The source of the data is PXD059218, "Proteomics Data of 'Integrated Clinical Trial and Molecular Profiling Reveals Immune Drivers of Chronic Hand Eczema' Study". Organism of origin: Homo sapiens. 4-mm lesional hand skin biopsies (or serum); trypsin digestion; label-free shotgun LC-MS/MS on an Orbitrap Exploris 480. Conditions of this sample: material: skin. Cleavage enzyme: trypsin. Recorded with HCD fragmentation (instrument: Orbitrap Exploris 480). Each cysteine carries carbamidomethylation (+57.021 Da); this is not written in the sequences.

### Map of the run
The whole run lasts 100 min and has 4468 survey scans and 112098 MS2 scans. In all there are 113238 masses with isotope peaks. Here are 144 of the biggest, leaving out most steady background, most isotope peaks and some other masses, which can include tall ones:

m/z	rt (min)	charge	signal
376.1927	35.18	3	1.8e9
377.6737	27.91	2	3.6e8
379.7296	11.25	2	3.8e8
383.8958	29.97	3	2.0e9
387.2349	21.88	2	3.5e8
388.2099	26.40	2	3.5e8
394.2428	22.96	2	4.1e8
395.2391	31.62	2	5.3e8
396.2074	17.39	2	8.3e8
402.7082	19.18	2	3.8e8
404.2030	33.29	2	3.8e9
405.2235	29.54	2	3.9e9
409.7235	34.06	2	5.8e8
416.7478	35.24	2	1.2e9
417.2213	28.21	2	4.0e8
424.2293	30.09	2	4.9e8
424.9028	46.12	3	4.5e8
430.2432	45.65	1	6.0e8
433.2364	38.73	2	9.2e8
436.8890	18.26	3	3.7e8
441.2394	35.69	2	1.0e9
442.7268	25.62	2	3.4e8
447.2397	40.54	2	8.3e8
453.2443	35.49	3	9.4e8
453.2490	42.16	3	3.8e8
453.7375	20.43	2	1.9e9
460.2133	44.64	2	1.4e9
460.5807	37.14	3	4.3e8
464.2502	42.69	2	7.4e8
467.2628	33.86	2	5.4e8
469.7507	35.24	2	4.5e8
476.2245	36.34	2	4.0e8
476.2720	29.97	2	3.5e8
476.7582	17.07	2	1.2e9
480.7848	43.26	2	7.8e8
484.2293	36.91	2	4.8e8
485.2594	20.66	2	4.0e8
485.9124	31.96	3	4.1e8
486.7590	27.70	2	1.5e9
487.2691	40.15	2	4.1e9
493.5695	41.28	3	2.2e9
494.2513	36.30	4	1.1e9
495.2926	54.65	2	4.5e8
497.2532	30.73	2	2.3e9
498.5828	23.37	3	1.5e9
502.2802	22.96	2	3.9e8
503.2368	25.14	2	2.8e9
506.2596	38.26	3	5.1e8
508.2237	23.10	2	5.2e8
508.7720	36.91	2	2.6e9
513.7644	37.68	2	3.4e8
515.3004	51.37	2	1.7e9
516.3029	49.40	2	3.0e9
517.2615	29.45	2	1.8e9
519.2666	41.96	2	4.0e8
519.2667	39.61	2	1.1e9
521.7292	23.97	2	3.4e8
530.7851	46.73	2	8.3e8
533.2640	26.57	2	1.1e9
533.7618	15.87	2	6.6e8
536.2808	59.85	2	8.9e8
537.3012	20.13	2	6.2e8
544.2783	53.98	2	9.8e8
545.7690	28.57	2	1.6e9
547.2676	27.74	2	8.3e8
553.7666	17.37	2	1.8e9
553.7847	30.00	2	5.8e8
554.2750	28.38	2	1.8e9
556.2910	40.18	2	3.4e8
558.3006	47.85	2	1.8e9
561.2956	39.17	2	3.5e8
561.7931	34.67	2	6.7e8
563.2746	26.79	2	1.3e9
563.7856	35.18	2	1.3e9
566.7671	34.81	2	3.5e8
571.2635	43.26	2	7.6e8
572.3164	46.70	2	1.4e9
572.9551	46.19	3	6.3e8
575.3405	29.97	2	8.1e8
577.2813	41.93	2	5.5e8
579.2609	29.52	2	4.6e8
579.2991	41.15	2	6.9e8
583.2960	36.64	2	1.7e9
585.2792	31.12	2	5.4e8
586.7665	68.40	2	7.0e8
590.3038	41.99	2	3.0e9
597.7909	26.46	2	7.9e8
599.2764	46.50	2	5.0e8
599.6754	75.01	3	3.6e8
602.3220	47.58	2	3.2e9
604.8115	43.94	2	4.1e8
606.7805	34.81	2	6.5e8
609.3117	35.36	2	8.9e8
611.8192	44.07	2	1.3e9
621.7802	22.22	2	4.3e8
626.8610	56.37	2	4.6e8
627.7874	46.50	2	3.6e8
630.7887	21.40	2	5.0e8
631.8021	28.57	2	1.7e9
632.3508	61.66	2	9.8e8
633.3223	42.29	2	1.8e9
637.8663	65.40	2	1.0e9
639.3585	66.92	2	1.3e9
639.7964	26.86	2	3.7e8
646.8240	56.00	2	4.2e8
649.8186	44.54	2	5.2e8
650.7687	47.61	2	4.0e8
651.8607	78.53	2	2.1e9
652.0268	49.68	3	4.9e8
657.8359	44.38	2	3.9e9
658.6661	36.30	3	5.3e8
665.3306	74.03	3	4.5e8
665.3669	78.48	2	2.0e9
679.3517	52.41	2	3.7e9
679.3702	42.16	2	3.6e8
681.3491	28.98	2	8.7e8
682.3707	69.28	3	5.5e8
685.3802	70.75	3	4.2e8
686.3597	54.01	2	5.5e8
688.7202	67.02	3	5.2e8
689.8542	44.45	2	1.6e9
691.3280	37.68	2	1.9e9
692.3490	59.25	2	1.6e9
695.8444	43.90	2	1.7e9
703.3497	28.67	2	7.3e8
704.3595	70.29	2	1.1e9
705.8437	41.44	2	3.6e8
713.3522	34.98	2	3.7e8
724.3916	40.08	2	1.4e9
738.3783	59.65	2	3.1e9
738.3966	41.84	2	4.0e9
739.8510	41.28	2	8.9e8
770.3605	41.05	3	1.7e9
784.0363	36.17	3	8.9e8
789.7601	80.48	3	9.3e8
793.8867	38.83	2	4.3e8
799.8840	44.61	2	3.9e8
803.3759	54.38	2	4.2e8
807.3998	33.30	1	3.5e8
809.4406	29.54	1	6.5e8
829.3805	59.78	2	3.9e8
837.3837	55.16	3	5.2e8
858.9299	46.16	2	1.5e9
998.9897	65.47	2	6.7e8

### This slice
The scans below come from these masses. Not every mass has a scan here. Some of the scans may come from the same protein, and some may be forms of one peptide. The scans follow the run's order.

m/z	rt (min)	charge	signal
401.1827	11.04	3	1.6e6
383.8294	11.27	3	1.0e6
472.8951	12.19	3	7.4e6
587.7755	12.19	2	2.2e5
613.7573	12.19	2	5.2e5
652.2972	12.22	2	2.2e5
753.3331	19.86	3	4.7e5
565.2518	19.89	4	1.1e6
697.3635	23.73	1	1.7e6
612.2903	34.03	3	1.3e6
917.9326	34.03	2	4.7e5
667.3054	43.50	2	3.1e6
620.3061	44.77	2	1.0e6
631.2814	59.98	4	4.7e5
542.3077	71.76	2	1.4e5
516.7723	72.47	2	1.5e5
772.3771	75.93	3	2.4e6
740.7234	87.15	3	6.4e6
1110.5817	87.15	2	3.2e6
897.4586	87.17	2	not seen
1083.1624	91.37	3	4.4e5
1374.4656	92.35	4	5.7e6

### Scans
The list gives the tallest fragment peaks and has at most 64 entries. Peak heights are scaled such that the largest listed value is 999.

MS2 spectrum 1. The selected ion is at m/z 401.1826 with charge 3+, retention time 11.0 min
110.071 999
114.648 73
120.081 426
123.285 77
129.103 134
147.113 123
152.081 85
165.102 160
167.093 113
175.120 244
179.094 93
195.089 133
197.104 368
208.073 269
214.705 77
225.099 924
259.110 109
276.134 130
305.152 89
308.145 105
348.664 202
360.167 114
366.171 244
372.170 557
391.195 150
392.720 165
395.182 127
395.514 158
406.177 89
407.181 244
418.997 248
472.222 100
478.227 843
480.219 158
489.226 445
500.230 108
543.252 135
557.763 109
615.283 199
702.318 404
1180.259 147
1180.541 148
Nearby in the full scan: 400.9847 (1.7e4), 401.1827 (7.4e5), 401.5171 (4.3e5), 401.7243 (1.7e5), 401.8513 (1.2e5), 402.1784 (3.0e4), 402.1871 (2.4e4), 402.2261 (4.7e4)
Ranking:
1) SHFQSHSSER	firm, 99%
Protein: Filaggrin-2 (FLG2, Q5D862)
Peak labels:
110.071 H immonium
120.081 F immonium
175.120 y1
197.104 a2
225.099 b2
276.134 FQ internal
308.145 y5++
372.170 b3
391.195 y3
395.182 prec-H2O+++
395.514 prec-NH3+++
406.177 b7++
407.181 y7-NH3++
478.227 y4
480.219 y8-H2O++
489.226 y8++
500.230 b4
557.763 y9++
615.283 y5
702.318 y6

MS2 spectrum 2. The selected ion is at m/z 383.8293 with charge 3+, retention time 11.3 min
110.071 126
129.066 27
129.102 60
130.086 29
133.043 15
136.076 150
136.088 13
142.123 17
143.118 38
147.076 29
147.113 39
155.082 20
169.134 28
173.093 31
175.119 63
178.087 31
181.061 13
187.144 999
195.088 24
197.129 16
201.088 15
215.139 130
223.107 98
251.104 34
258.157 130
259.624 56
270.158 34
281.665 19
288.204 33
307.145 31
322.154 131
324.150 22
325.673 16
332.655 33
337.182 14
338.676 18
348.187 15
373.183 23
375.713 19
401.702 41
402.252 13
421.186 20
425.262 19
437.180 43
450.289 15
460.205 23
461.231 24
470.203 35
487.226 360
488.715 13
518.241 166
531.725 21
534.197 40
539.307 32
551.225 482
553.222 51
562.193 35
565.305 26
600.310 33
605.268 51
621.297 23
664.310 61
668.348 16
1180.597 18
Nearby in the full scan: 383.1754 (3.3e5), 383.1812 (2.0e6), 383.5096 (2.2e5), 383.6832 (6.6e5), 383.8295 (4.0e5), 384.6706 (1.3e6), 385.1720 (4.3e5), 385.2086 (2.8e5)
Ranking:
1) SSCGHSWSGGK	good, 90%
Protein: Filaggrin-2 (FLG2, Q5D862)
Peak labels:
110.071 H immonium
129.102 y1-H2O
130.086 y1-NH3
133.043 C(cam) immonium
147.076 a2
147.113 y1
348.187 y4
531.725 y10++
621.297 y6

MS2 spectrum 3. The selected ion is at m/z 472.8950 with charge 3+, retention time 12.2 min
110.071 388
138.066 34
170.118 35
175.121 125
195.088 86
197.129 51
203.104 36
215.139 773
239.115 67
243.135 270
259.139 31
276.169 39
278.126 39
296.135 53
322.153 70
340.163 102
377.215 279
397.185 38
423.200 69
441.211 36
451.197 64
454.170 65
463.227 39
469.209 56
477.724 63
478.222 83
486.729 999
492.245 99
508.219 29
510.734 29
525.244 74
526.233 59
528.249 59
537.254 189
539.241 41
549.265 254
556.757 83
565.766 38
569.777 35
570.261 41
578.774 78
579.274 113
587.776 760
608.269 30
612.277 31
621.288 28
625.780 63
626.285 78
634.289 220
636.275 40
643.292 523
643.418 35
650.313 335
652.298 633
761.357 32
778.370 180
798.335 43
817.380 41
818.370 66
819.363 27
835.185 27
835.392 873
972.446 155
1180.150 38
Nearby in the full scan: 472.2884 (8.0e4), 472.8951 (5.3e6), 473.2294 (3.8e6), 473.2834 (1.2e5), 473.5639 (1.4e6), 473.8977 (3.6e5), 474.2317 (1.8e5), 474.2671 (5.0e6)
Ranking:
1) LETTHGQTGDTTR	firm, 99%
Protein: Filaggrin-2 (FLG2, Q5D862)
Peak labels:
110.071 H immonium
175.121 y1
195.088 HG internal
203.104 TT internal
215.139 a2
239.115 TH internal
243.135 b2
259.139 y2-NH3
276.169 y2
278.126 THG-H2O internal
296.135 THG internal
322.153 TTH-H2O internal
340.163 TTH internal
377.215 y3
397.185 TTHG internal
463.227 b9++
477.724 y9-H2O++
486.729 y9++
492.245 y4
528.249 y10-H2O++
537.254 y10++
549.265 y5
578.774 y11-H2O++
587.776 y11++
643.292 y12-H2O++
650.313 y6
652.298 y12++
778.370 y7
817.380 y8-H2O
818.370 y8-NH3
835.392 y8
972.446 y9

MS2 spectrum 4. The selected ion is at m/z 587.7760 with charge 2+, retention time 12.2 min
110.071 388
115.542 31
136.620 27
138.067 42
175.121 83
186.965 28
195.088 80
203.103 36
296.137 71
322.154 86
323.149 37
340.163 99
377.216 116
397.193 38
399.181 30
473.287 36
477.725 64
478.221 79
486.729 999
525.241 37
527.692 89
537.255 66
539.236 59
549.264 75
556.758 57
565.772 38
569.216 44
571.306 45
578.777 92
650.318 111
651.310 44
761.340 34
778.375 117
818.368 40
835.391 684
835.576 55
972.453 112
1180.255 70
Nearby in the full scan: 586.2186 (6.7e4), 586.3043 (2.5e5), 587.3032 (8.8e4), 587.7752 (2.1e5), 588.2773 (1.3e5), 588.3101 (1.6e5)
Against scan 3, this peptide measures about 242.13 Da lighter. The two peak together, so the shorter may have broken off the longer in the ion source. The peaks in common include scan 3's y3, y5, y6, y7, y8, y9, y9++ and y10++.
Ranking:
1) TTHGQTGDTTR	firm, 99%
Protein: Filaggrin-2 (FLG2, Q5D862)
Peak labels:
110.071 H immonium
175.121 y1
195.088 HG internal
203.103 b2
296.137 THG internal
322.154 b3-H2O
323.149 HGQ internal
340.163 b3
377.216 y3
477.725 y9-H2O++
478.221 y9-NH3++
486.729 y9++
525.241 b5
537.255 y10++
549.264 y5
578.777 prec-H2O++
650.318 y6
761.340 y7-NH3
778.375 y7
818.368 y8-NH3
835.391 y8
972.453 y9

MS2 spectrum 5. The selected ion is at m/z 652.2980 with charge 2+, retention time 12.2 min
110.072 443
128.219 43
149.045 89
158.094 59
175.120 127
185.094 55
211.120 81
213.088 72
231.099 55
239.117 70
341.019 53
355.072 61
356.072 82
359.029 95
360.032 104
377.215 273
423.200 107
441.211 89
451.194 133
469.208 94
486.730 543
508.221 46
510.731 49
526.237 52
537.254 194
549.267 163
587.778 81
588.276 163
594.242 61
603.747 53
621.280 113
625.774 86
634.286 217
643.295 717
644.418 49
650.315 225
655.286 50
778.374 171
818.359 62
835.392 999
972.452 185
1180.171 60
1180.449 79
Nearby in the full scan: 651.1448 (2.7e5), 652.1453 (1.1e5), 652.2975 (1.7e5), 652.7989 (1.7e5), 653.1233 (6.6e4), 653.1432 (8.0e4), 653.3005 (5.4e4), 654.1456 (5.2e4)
Against scan 3, the neutral mass is about 113.08 Da lighter. The two peak together, so the shorter may have broken off the longer in the ion source. Shared peaks include scan 3's y5, y6, y7, y8, y9, y9++, y10++ and y11++.
Ranking:
1) ETTHGQTGDTTR	firm, 99%
Protein: Filaggrin-2 (FLG2, Q5D862)
Peak labels:
110.072 H immonium
158.094 y1-NH3
175.120 y1
211.120 TH-CO internal
213.088 b2-H2O
231.099 b2
239.117 TH internal
377.215 y3
441.211 a4
451.194 b4-H2O
469.208 b4
486.730 y9++
508.221 b5-H2O
537.254 y10++
549.267 y5
587.778 y11++
643.295 prec-H2O++
650.315 y6
778.374 y7
818.359 y8-NH3
835.392 y8
972.452 y9

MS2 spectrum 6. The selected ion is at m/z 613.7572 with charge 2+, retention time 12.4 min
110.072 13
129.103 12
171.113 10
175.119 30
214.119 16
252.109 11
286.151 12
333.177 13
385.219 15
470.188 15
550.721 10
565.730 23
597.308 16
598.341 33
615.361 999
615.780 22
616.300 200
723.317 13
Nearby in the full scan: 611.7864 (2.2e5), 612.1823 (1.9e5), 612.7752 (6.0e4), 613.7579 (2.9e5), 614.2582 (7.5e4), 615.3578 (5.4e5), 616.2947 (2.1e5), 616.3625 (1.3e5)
Ranking:
1) LGSSCSGSGDSGR	tentative, 60%
Protein: Filaggrin-2 (FLG2, Q5D862), if the peptide is right
Peak labels:
171.113 b2
175.119 y1

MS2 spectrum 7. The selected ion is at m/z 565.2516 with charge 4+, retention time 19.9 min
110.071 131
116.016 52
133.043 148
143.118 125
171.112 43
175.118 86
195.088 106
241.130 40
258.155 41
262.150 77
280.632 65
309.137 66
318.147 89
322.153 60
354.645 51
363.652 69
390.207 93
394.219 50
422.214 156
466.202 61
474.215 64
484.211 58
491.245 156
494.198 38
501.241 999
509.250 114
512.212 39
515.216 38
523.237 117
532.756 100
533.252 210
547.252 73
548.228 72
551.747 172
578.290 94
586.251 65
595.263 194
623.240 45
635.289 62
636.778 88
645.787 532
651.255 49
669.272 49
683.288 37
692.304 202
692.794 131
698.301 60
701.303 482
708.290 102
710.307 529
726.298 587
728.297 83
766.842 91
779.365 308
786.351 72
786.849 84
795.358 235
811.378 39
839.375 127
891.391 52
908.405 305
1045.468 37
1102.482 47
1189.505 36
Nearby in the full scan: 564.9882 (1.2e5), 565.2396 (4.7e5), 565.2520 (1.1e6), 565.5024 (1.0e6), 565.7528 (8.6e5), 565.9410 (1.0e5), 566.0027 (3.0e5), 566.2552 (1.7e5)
Ranking:
1) GHGGLSCGLETSGHESNSTQSR	firm, 99%
Protein: Filaggrin-2 (FLG2, Q5D862)
Peak labels:
110.071 H immonium
133.043 C(cam) immonium
143.118 GL-CO internal
171.112 GL internal
175.118 y1
195.088 b2
262.150 y2
309.137 b4
354.645 b8-H2O++
363.652 b8++
390.207 y3
394.219 a5
422.214 b5
491.245 b6-H2O
509.250 b6
523.237 y9++
551.747 y10++
578.290 y5
586.251 y11-H2O++
595.263 y11++
636.778 y12-H2O++
645.787 y12++
651.255 b7-H2O
669.272 b7
698.301 a8
701.303 y13-H2O++
708.290 b8-H2O
710.307 y13++
726.298 b8
766.842 y14++
779.365 y7
786.351 y15-H2O++
786.849 y15-NH3++
795.358 y15++
839.375 b9
891.391 y8-NH3
908.405 y8
1045.468 y9
1102.482 y10
1189.505 y11

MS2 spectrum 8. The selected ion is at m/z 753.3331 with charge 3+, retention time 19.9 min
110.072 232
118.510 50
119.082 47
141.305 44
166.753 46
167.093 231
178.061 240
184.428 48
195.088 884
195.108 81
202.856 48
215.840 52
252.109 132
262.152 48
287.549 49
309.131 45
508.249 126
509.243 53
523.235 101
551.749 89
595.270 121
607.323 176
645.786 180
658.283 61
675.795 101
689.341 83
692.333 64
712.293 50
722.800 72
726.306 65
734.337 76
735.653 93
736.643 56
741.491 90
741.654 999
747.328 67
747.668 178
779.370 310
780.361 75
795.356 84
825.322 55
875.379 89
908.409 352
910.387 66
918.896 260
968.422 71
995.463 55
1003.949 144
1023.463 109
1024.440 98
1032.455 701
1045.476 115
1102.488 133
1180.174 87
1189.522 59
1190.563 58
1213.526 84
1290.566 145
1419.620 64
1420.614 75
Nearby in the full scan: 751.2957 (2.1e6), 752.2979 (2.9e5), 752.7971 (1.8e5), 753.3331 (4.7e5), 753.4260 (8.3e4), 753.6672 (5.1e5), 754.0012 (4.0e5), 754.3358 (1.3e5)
The same neutral mass as scan 7, in a different charge state and at about the same time. Recurring here: scan 7's y9, y9++, y10, y10++, y11, y11++, y12++ and y15++.
Ranking:
1) GHGGLSCGLETSGHESNSTQSR	firm, 99%
Protein: Filaggrin-2 (FLG2, Q5D862)
Peak labels:
110.072 H immonium
167.093 a2
195.088 b2
252.109 b3
262.152 y2
309.131 b4
509.243 b6
523.235 y9++
551.749 y10++
595.270 y11++
645.786 y12++
675.795 b14++
692.333 y6
726.306 b8
747.328 prec-H2O+++
747.668 prec-NH3+++
779.370 y7
795.356 y15++
875.379 y16++
908.409 y8
910.387 y17-NH3++
918.896 y17++
968.422 b10
1003.949 y19++
1023.463 y20-H2O++
1032.455 y20++
1045.476 y9
1102.488 y10
1189.522 y11
1213.526 b13
1290.566 y12
1419.620 y13
1420.614 y13 isotope

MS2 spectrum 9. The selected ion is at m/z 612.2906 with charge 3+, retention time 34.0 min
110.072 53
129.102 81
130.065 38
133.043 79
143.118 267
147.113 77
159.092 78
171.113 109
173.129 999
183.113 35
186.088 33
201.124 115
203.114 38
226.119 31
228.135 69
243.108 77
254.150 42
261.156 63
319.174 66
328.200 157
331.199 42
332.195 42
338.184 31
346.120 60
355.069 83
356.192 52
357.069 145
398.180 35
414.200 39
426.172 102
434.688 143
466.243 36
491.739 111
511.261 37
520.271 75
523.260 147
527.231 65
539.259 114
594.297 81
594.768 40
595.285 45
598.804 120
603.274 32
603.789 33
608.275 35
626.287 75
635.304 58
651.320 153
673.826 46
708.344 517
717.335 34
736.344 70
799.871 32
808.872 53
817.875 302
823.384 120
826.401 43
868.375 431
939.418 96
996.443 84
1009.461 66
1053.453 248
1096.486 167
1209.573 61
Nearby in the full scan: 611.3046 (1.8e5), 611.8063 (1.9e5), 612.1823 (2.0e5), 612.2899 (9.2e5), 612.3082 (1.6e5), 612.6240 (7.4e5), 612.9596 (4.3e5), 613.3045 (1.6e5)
Ranking:
1) SISNSHLSWSTDSTANK	firm, 99%
Protein: Filaggrin-2 (FLG2, Q5D862)
Peak labels:
110.072 H immonium
129.102 y1-H2O
147.113 y1
159.092 W immonium
173.129 a2
183.113 b2-H2O
186.088 AN internal
201.124 b2
261.156 y2
332.195 y3
338.184 SHL internal
426.172 SNSH internal
520.271 y5
608.275 b6-H2O
626.287 b6
635.304 y6
673.826 y12++
708.344 y13-H2O++
717.335 y13++
736.344 y7
808.872 y15-H2O++
817.875 y15++
823.384 y8
826.401 b8
1009.461 y9
1096.486 y10
1209.573 y11

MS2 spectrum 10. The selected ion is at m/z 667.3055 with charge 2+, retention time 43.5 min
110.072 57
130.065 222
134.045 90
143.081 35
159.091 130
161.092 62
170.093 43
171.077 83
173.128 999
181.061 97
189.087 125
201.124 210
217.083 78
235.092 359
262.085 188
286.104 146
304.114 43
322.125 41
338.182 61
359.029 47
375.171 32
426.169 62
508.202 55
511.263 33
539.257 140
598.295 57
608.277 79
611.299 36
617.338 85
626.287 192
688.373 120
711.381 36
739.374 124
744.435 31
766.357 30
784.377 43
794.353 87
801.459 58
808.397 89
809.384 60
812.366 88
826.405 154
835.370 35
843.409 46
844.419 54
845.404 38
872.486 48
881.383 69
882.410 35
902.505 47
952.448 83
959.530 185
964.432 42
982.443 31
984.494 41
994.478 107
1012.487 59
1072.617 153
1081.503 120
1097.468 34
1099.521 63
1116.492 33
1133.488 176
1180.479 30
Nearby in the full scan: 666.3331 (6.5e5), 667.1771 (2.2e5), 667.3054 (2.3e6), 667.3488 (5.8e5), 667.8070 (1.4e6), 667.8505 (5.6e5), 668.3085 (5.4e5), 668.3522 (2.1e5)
Compared with scan 9, the neutral mass is about 501.25 Da lighter. Shared peaks include that scan's b2, b6 and b8. Moved by the same mass: that scan's y7 to 235.092 (y2 here), y8 to 322.125 (y3 here), y9 to 508.202 (y4 here).
Ranking:
1) SISNSHLSWSTD	firm, 98%
Protein: Filaggrin-2 (FLG2, Q5D862)
Peak labels:
110.072 H immonium
134.045 y1
159.091 W immonium
161.092 ST-CO internal
171.077 ST-H2O internal
173.128 a2
189.087 ST internal
201.124 b2
217.083 y2-H2O
235.092 y2
304.114 y3-H2O
322.125 y3
338.182 SHL internal
508.202 y4
598.295 a6
608.277 b6-H2O
626.287 b6
711.381 a7
739.374 b7
808.397 b8-H2O
809.384 b8-NH3
826.405 b8
984.494 a9
994.478 b9-H2O
1012.487 b9
1081.503 b10-H2O
1099.521 b10
1133.488 y10

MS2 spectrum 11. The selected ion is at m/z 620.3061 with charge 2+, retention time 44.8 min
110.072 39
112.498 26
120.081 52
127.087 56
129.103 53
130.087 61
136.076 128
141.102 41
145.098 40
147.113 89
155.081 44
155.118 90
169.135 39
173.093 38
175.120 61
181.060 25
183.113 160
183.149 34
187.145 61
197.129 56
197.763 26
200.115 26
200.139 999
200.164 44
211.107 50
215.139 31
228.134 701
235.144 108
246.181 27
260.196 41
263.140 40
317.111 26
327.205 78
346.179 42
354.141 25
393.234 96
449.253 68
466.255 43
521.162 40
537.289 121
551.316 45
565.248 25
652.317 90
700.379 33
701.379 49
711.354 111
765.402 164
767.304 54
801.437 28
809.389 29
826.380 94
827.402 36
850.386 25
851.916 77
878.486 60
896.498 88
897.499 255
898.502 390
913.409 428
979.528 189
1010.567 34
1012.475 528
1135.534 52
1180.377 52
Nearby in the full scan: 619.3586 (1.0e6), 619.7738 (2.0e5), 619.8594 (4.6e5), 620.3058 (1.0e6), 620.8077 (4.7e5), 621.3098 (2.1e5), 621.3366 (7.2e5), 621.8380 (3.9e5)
Ranking:
1) NIVSDCSAFVK	firm, 99%
Protein: Long-chain-fatty-acid--CoA ligase 1 (ACSL1, P33121)
Peak labels:
120.081 F immonium
129.103 y1-H2O
130.087 y1-NH3
147.113 y1
200.139 a2
211.107 b2-NH3
228.134 b2
246.181 y2
327.205 b3
551.316 y5
711.354 y6
826.380 y7
913.409 y8
1012.475 y9

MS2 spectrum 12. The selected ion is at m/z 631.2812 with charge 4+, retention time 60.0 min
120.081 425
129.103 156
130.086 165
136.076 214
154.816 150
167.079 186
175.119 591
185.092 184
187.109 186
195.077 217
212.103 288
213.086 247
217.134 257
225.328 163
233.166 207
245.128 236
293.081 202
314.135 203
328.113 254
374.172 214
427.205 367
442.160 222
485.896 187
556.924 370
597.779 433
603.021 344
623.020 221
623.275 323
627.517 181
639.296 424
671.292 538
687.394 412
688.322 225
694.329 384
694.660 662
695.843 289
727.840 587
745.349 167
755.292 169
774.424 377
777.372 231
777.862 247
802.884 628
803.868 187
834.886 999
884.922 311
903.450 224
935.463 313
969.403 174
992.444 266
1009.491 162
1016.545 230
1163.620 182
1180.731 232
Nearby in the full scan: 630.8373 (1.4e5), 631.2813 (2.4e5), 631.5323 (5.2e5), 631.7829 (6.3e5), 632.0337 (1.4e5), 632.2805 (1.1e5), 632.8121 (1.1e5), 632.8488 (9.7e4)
Ranking:
1) NPDDPDTVDVIM[+15.9949]HMLDRDHDR	good, 85%
2) NPDDPDTVDVIMHM[+15.9949]LDRDHDR	speculative, 15%
Too few site-determining ions to place the modification firmly.
Protein: Filaggrin-2 (FLG2, Q5D862)
Peak labels, taking the likeliest candidate:
175.119 y1
195.077 b2-NH3
212.103 b2
314.135 PDT internal
328.113 PDD internal
427.205 y3
442.160 b4
556.924 y13+++
597.779 y9++
639.296 y10-CH4SO++
671.292 y10++
694.329 y17+++
694.660 y17+++ isotope
695.843 y11-CH4SO++
727.840 y11++
755.292 b7
777.372 y12++
802.884 y13-CH4SO++
834.886 y13++
992.444 y16++

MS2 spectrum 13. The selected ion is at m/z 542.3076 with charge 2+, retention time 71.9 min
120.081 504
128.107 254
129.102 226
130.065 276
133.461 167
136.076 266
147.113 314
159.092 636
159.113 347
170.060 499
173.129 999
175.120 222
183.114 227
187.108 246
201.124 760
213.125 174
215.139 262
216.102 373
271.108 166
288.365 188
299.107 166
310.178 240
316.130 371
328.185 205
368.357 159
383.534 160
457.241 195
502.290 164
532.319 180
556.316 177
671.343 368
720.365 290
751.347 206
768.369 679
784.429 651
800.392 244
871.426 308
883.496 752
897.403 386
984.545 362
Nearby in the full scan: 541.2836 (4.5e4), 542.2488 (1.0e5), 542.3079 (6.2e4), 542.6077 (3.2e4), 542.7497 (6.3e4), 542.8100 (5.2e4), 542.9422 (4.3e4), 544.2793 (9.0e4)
Ranking:
1) VTVIDVFYK	firm, 99%
Protein: Filaggrin-2 (FLG2, Q5D862)
Peak labels:
120.081 F immonium
129.102 y1-H2O
136.076 Y immonium
147.113 y1
173.129 a2
183.114 b2-H2O
201.124 b2
310.178 y2
556.316 y4
671.343 y5
784.429 y6
883.496 y7
984.545 y8

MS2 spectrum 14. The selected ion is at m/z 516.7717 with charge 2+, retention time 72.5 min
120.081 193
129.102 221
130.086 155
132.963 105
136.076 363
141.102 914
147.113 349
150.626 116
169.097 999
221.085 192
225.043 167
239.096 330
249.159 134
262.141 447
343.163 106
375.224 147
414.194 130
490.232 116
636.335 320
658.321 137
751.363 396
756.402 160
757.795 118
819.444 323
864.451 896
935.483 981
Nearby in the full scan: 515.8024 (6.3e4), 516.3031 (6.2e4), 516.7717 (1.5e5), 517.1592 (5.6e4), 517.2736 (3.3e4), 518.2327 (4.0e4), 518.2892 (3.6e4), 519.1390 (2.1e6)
Ranking:
1) PALDNFLDK	firm, 99%
Protein: Elongation factor 2 (EEF2, P13639)
Peak labels:
120.081 F immonium
129.102 y1-H2O
130.086 y1-NH3
141.102 a2
147.113 y1
169.097 b2
262.141 y2
343.163 LDN internal
375.224 y3
490.232 LDNF internal
636.335 y5
658.321 b6
751.363 y6
864.451 y7
935.483 y8

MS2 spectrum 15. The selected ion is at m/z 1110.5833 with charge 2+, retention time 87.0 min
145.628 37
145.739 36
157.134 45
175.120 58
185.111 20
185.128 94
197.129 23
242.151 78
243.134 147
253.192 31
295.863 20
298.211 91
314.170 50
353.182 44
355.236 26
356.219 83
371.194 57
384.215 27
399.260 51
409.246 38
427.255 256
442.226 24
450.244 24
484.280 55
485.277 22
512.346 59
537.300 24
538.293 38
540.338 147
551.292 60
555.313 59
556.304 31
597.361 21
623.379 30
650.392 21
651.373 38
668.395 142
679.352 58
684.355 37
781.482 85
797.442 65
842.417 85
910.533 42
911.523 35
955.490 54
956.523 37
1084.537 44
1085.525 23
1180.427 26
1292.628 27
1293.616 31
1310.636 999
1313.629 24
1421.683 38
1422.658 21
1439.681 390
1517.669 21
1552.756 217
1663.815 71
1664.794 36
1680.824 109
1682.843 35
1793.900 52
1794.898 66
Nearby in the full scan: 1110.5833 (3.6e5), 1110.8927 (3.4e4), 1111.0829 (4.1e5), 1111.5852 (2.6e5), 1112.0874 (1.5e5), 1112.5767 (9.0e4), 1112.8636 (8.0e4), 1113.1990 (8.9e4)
Ranking:
1) ALLELQLEPEELYQTFQR	firm, 99%
Protein: Elongation factor 2 (EEF2, P13639)
Peak labels:
157.134 a2
175.120 y1
185.128 b2
242.151 LQ internal
243.134 LE internal
298.211 b3
353.182 ELQ-H2O internal
355.236 LQL internal
356.219 LLE internal
371.194 ELQ internal
399.260 a4
409.246 b4-H2O
427.255 b4
450.244 y3
512.346 a5
540.338 b5
551.292 y4
650.392 b6-H2O
651.373 b6-NH3
668.395 b6
679.352 y5
781.482 b7
842.417 y6
910.533 b8
955.490 y7
1084.537 y8
1292.628 y10-H2O
1293.616 y10-NH3
1310.636 y10
1421.683 y11-H2O
1422.658 y11-NH3
1439.681 y11
1552.756 y12
1663.815 y13-NH3
1680.824 y13
1793.900 y14
1794.898 y14 isotope

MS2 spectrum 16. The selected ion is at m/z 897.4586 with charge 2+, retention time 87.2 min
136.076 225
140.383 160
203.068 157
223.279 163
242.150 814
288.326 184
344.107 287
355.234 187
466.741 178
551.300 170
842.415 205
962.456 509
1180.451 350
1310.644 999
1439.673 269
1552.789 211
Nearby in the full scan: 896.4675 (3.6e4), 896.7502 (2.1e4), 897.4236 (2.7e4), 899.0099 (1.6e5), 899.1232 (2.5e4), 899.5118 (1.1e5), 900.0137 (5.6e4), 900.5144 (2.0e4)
Against scan 15, the neutral mass is about 426.25 Da lighter. Recurring here: scan 15's y4, y6, y10, y11 and y12. Moved by the same mass: that scan's b6 to 242.150 (b2 here), b7 to 355.234 (b3 here).
Ranking:
1) LQLEPEELYQTFQR	good, 90%
Protein: Elongation factor 2 (EEF2, P13639)
Peak labels:
136.076 Y immonium
242.150 b2
355.234 b3
551.300 y4
842.415 y6
1310.644 y10
1439.673 y11
1552.789 y12

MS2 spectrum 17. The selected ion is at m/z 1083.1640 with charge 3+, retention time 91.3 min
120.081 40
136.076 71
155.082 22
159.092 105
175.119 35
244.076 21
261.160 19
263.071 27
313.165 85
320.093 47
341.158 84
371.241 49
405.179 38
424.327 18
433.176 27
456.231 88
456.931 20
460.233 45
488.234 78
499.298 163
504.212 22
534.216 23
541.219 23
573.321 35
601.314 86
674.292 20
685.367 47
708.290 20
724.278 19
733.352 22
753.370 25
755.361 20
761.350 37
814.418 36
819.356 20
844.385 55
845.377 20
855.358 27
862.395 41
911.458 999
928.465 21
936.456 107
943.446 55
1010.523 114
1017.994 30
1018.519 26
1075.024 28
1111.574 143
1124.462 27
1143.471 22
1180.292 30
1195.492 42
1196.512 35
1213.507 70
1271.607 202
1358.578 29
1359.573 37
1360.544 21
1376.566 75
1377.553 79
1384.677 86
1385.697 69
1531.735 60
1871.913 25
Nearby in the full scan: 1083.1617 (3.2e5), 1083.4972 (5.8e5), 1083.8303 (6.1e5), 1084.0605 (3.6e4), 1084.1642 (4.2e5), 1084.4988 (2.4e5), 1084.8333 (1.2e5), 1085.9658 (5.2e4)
Ranking:
1) DM[+15.9949]GLTSSFESAAYPGWFLCTVPEADQPVR	firm, 99%
Protein: Interleukin-36 receptor antagonist protein (IL36RN, Q9UBH0)
Peak labels:
120.081 F immonium
136.076 Y immonium
155.082 PG internal
159.092 W immonium
175.119 y1
261.160 FL internal
263.071 b2
320.093 b3
341.158 PGW internal
371.241 y3
405.179 a4
433.176 b4
456.231 y8++
499.298 y4
534.216 b5
601.314 PGWFL internal
685.367 y6
708.290 b7
761.350 PGWFLC internal
814.418 y7
855.358 b8
911.458 y8
936.456 y16++
1010.523 y9
1017.994 y17++
1111.574 y10
1124.462 b11-H2O
1195.492 b12-H2O
1213.507 b12
1271.607 y11
1358.578 b13-H2O
1359.573 b13-H2O isotope
1376.566 b13
1384.677 y12
1531.735 y13
1871.913 y16

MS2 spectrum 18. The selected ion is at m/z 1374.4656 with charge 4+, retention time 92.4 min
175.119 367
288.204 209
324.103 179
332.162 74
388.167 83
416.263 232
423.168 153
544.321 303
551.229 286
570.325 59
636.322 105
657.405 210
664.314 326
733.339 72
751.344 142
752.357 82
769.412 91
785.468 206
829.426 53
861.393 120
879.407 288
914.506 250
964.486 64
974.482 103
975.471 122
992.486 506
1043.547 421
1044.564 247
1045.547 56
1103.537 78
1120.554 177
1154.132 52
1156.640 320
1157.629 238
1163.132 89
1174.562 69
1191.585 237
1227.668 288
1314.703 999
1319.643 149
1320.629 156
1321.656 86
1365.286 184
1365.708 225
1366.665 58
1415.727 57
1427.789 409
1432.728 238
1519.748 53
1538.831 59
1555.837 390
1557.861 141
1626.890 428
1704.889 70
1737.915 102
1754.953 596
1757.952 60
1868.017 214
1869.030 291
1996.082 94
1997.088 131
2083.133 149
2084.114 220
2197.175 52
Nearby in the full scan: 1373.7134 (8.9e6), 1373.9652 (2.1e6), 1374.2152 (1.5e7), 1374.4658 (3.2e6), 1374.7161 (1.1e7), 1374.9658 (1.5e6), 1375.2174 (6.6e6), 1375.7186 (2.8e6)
Ranking: not identified
A peptide near this m/z would explain some peaks: YCVQLSQIQAQISALEEQLQQIR (2+), giving y1 175.119, y2 288.204, b2 324.103, y3 416.263, b3 423.168, y4 544.321, b4 551.229, y5 657.405, b5 664.314, b6 751.344, y6 785.468, b7 879.407, y7 914.506, b8 992.486, y8 1043.547, y9 1156.640, b10 1191.585, y10 1227.668, y11 1314.703, b11 1319.643, y12 1427.789, b12 1432.728, b13 1519.748, y13 1555.837, y14 1626.890, y16 1868.017, y17 1996.082

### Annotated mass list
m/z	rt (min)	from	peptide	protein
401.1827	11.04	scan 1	SHFQSHSSER	FLG2
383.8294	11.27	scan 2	SSCGHSWSGGK	FLG2
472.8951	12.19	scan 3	LETTHGQTGDTTR	FLG2
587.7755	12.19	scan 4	TTHGQTGDTTR	FLG2
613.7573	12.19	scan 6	LGSSCSGSGDSGR (uncertain)	FLG2, if the peptide is right
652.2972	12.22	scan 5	ETTHGQTGDTTR	FLG2
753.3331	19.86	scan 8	GHGGLSCGLETSGHESNSTQSR	FLG2
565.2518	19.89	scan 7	GHGGLSCGLETSGHESNSTQSR	FLG2
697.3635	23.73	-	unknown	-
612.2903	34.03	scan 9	SISNSHLSWSTDSTANK	FLG2
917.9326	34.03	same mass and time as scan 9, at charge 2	SISNSHLSWSTDSTANK	FLG2
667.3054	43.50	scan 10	SISNSHLSWSTD	FLG2
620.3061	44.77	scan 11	NIVSDCSAFVK	ACSL1
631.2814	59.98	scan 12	NPDDPDTVDVIM[+15.9949]HMLDRDHDR (site uncertain)	FLG2
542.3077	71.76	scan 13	VTVIDVFYK	FLG2
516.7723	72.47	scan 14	PALDNFLDK	EEF2
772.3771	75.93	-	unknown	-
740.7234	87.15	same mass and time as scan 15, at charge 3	ALLELQLEPEELYQTFQR	EEF2
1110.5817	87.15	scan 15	ALLELQLEPEELYQTFQR	EEF2
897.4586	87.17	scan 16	LQLEPEELYQTFQR	EEF2
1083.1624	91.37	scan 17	DM[+15.9949]GLTSSFESAAYPGWFLCTVPEADQPVR	IL36RN
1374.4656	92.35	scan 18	unknown	-

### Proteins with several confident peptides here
- Scans 1, 2, 3, 4, 5, 7, 8, 9, 10, 12 and 13: 10 peptides of Filaggrin-2 (FLG2, Q5D862). These scans cover residues 9-17, 47-67, 184-194, 236-257, 1467-1477, 2294-2306, 2326-2335 and 2370-2386 of its 2391 residues. Scan 6 may belong here too.
- Scans 14, 15 and 16: 3 peptides of Elongation factor 2 (EEF2, P13639). These scans cover residues 163-180 and 849-857 of its 858 residues.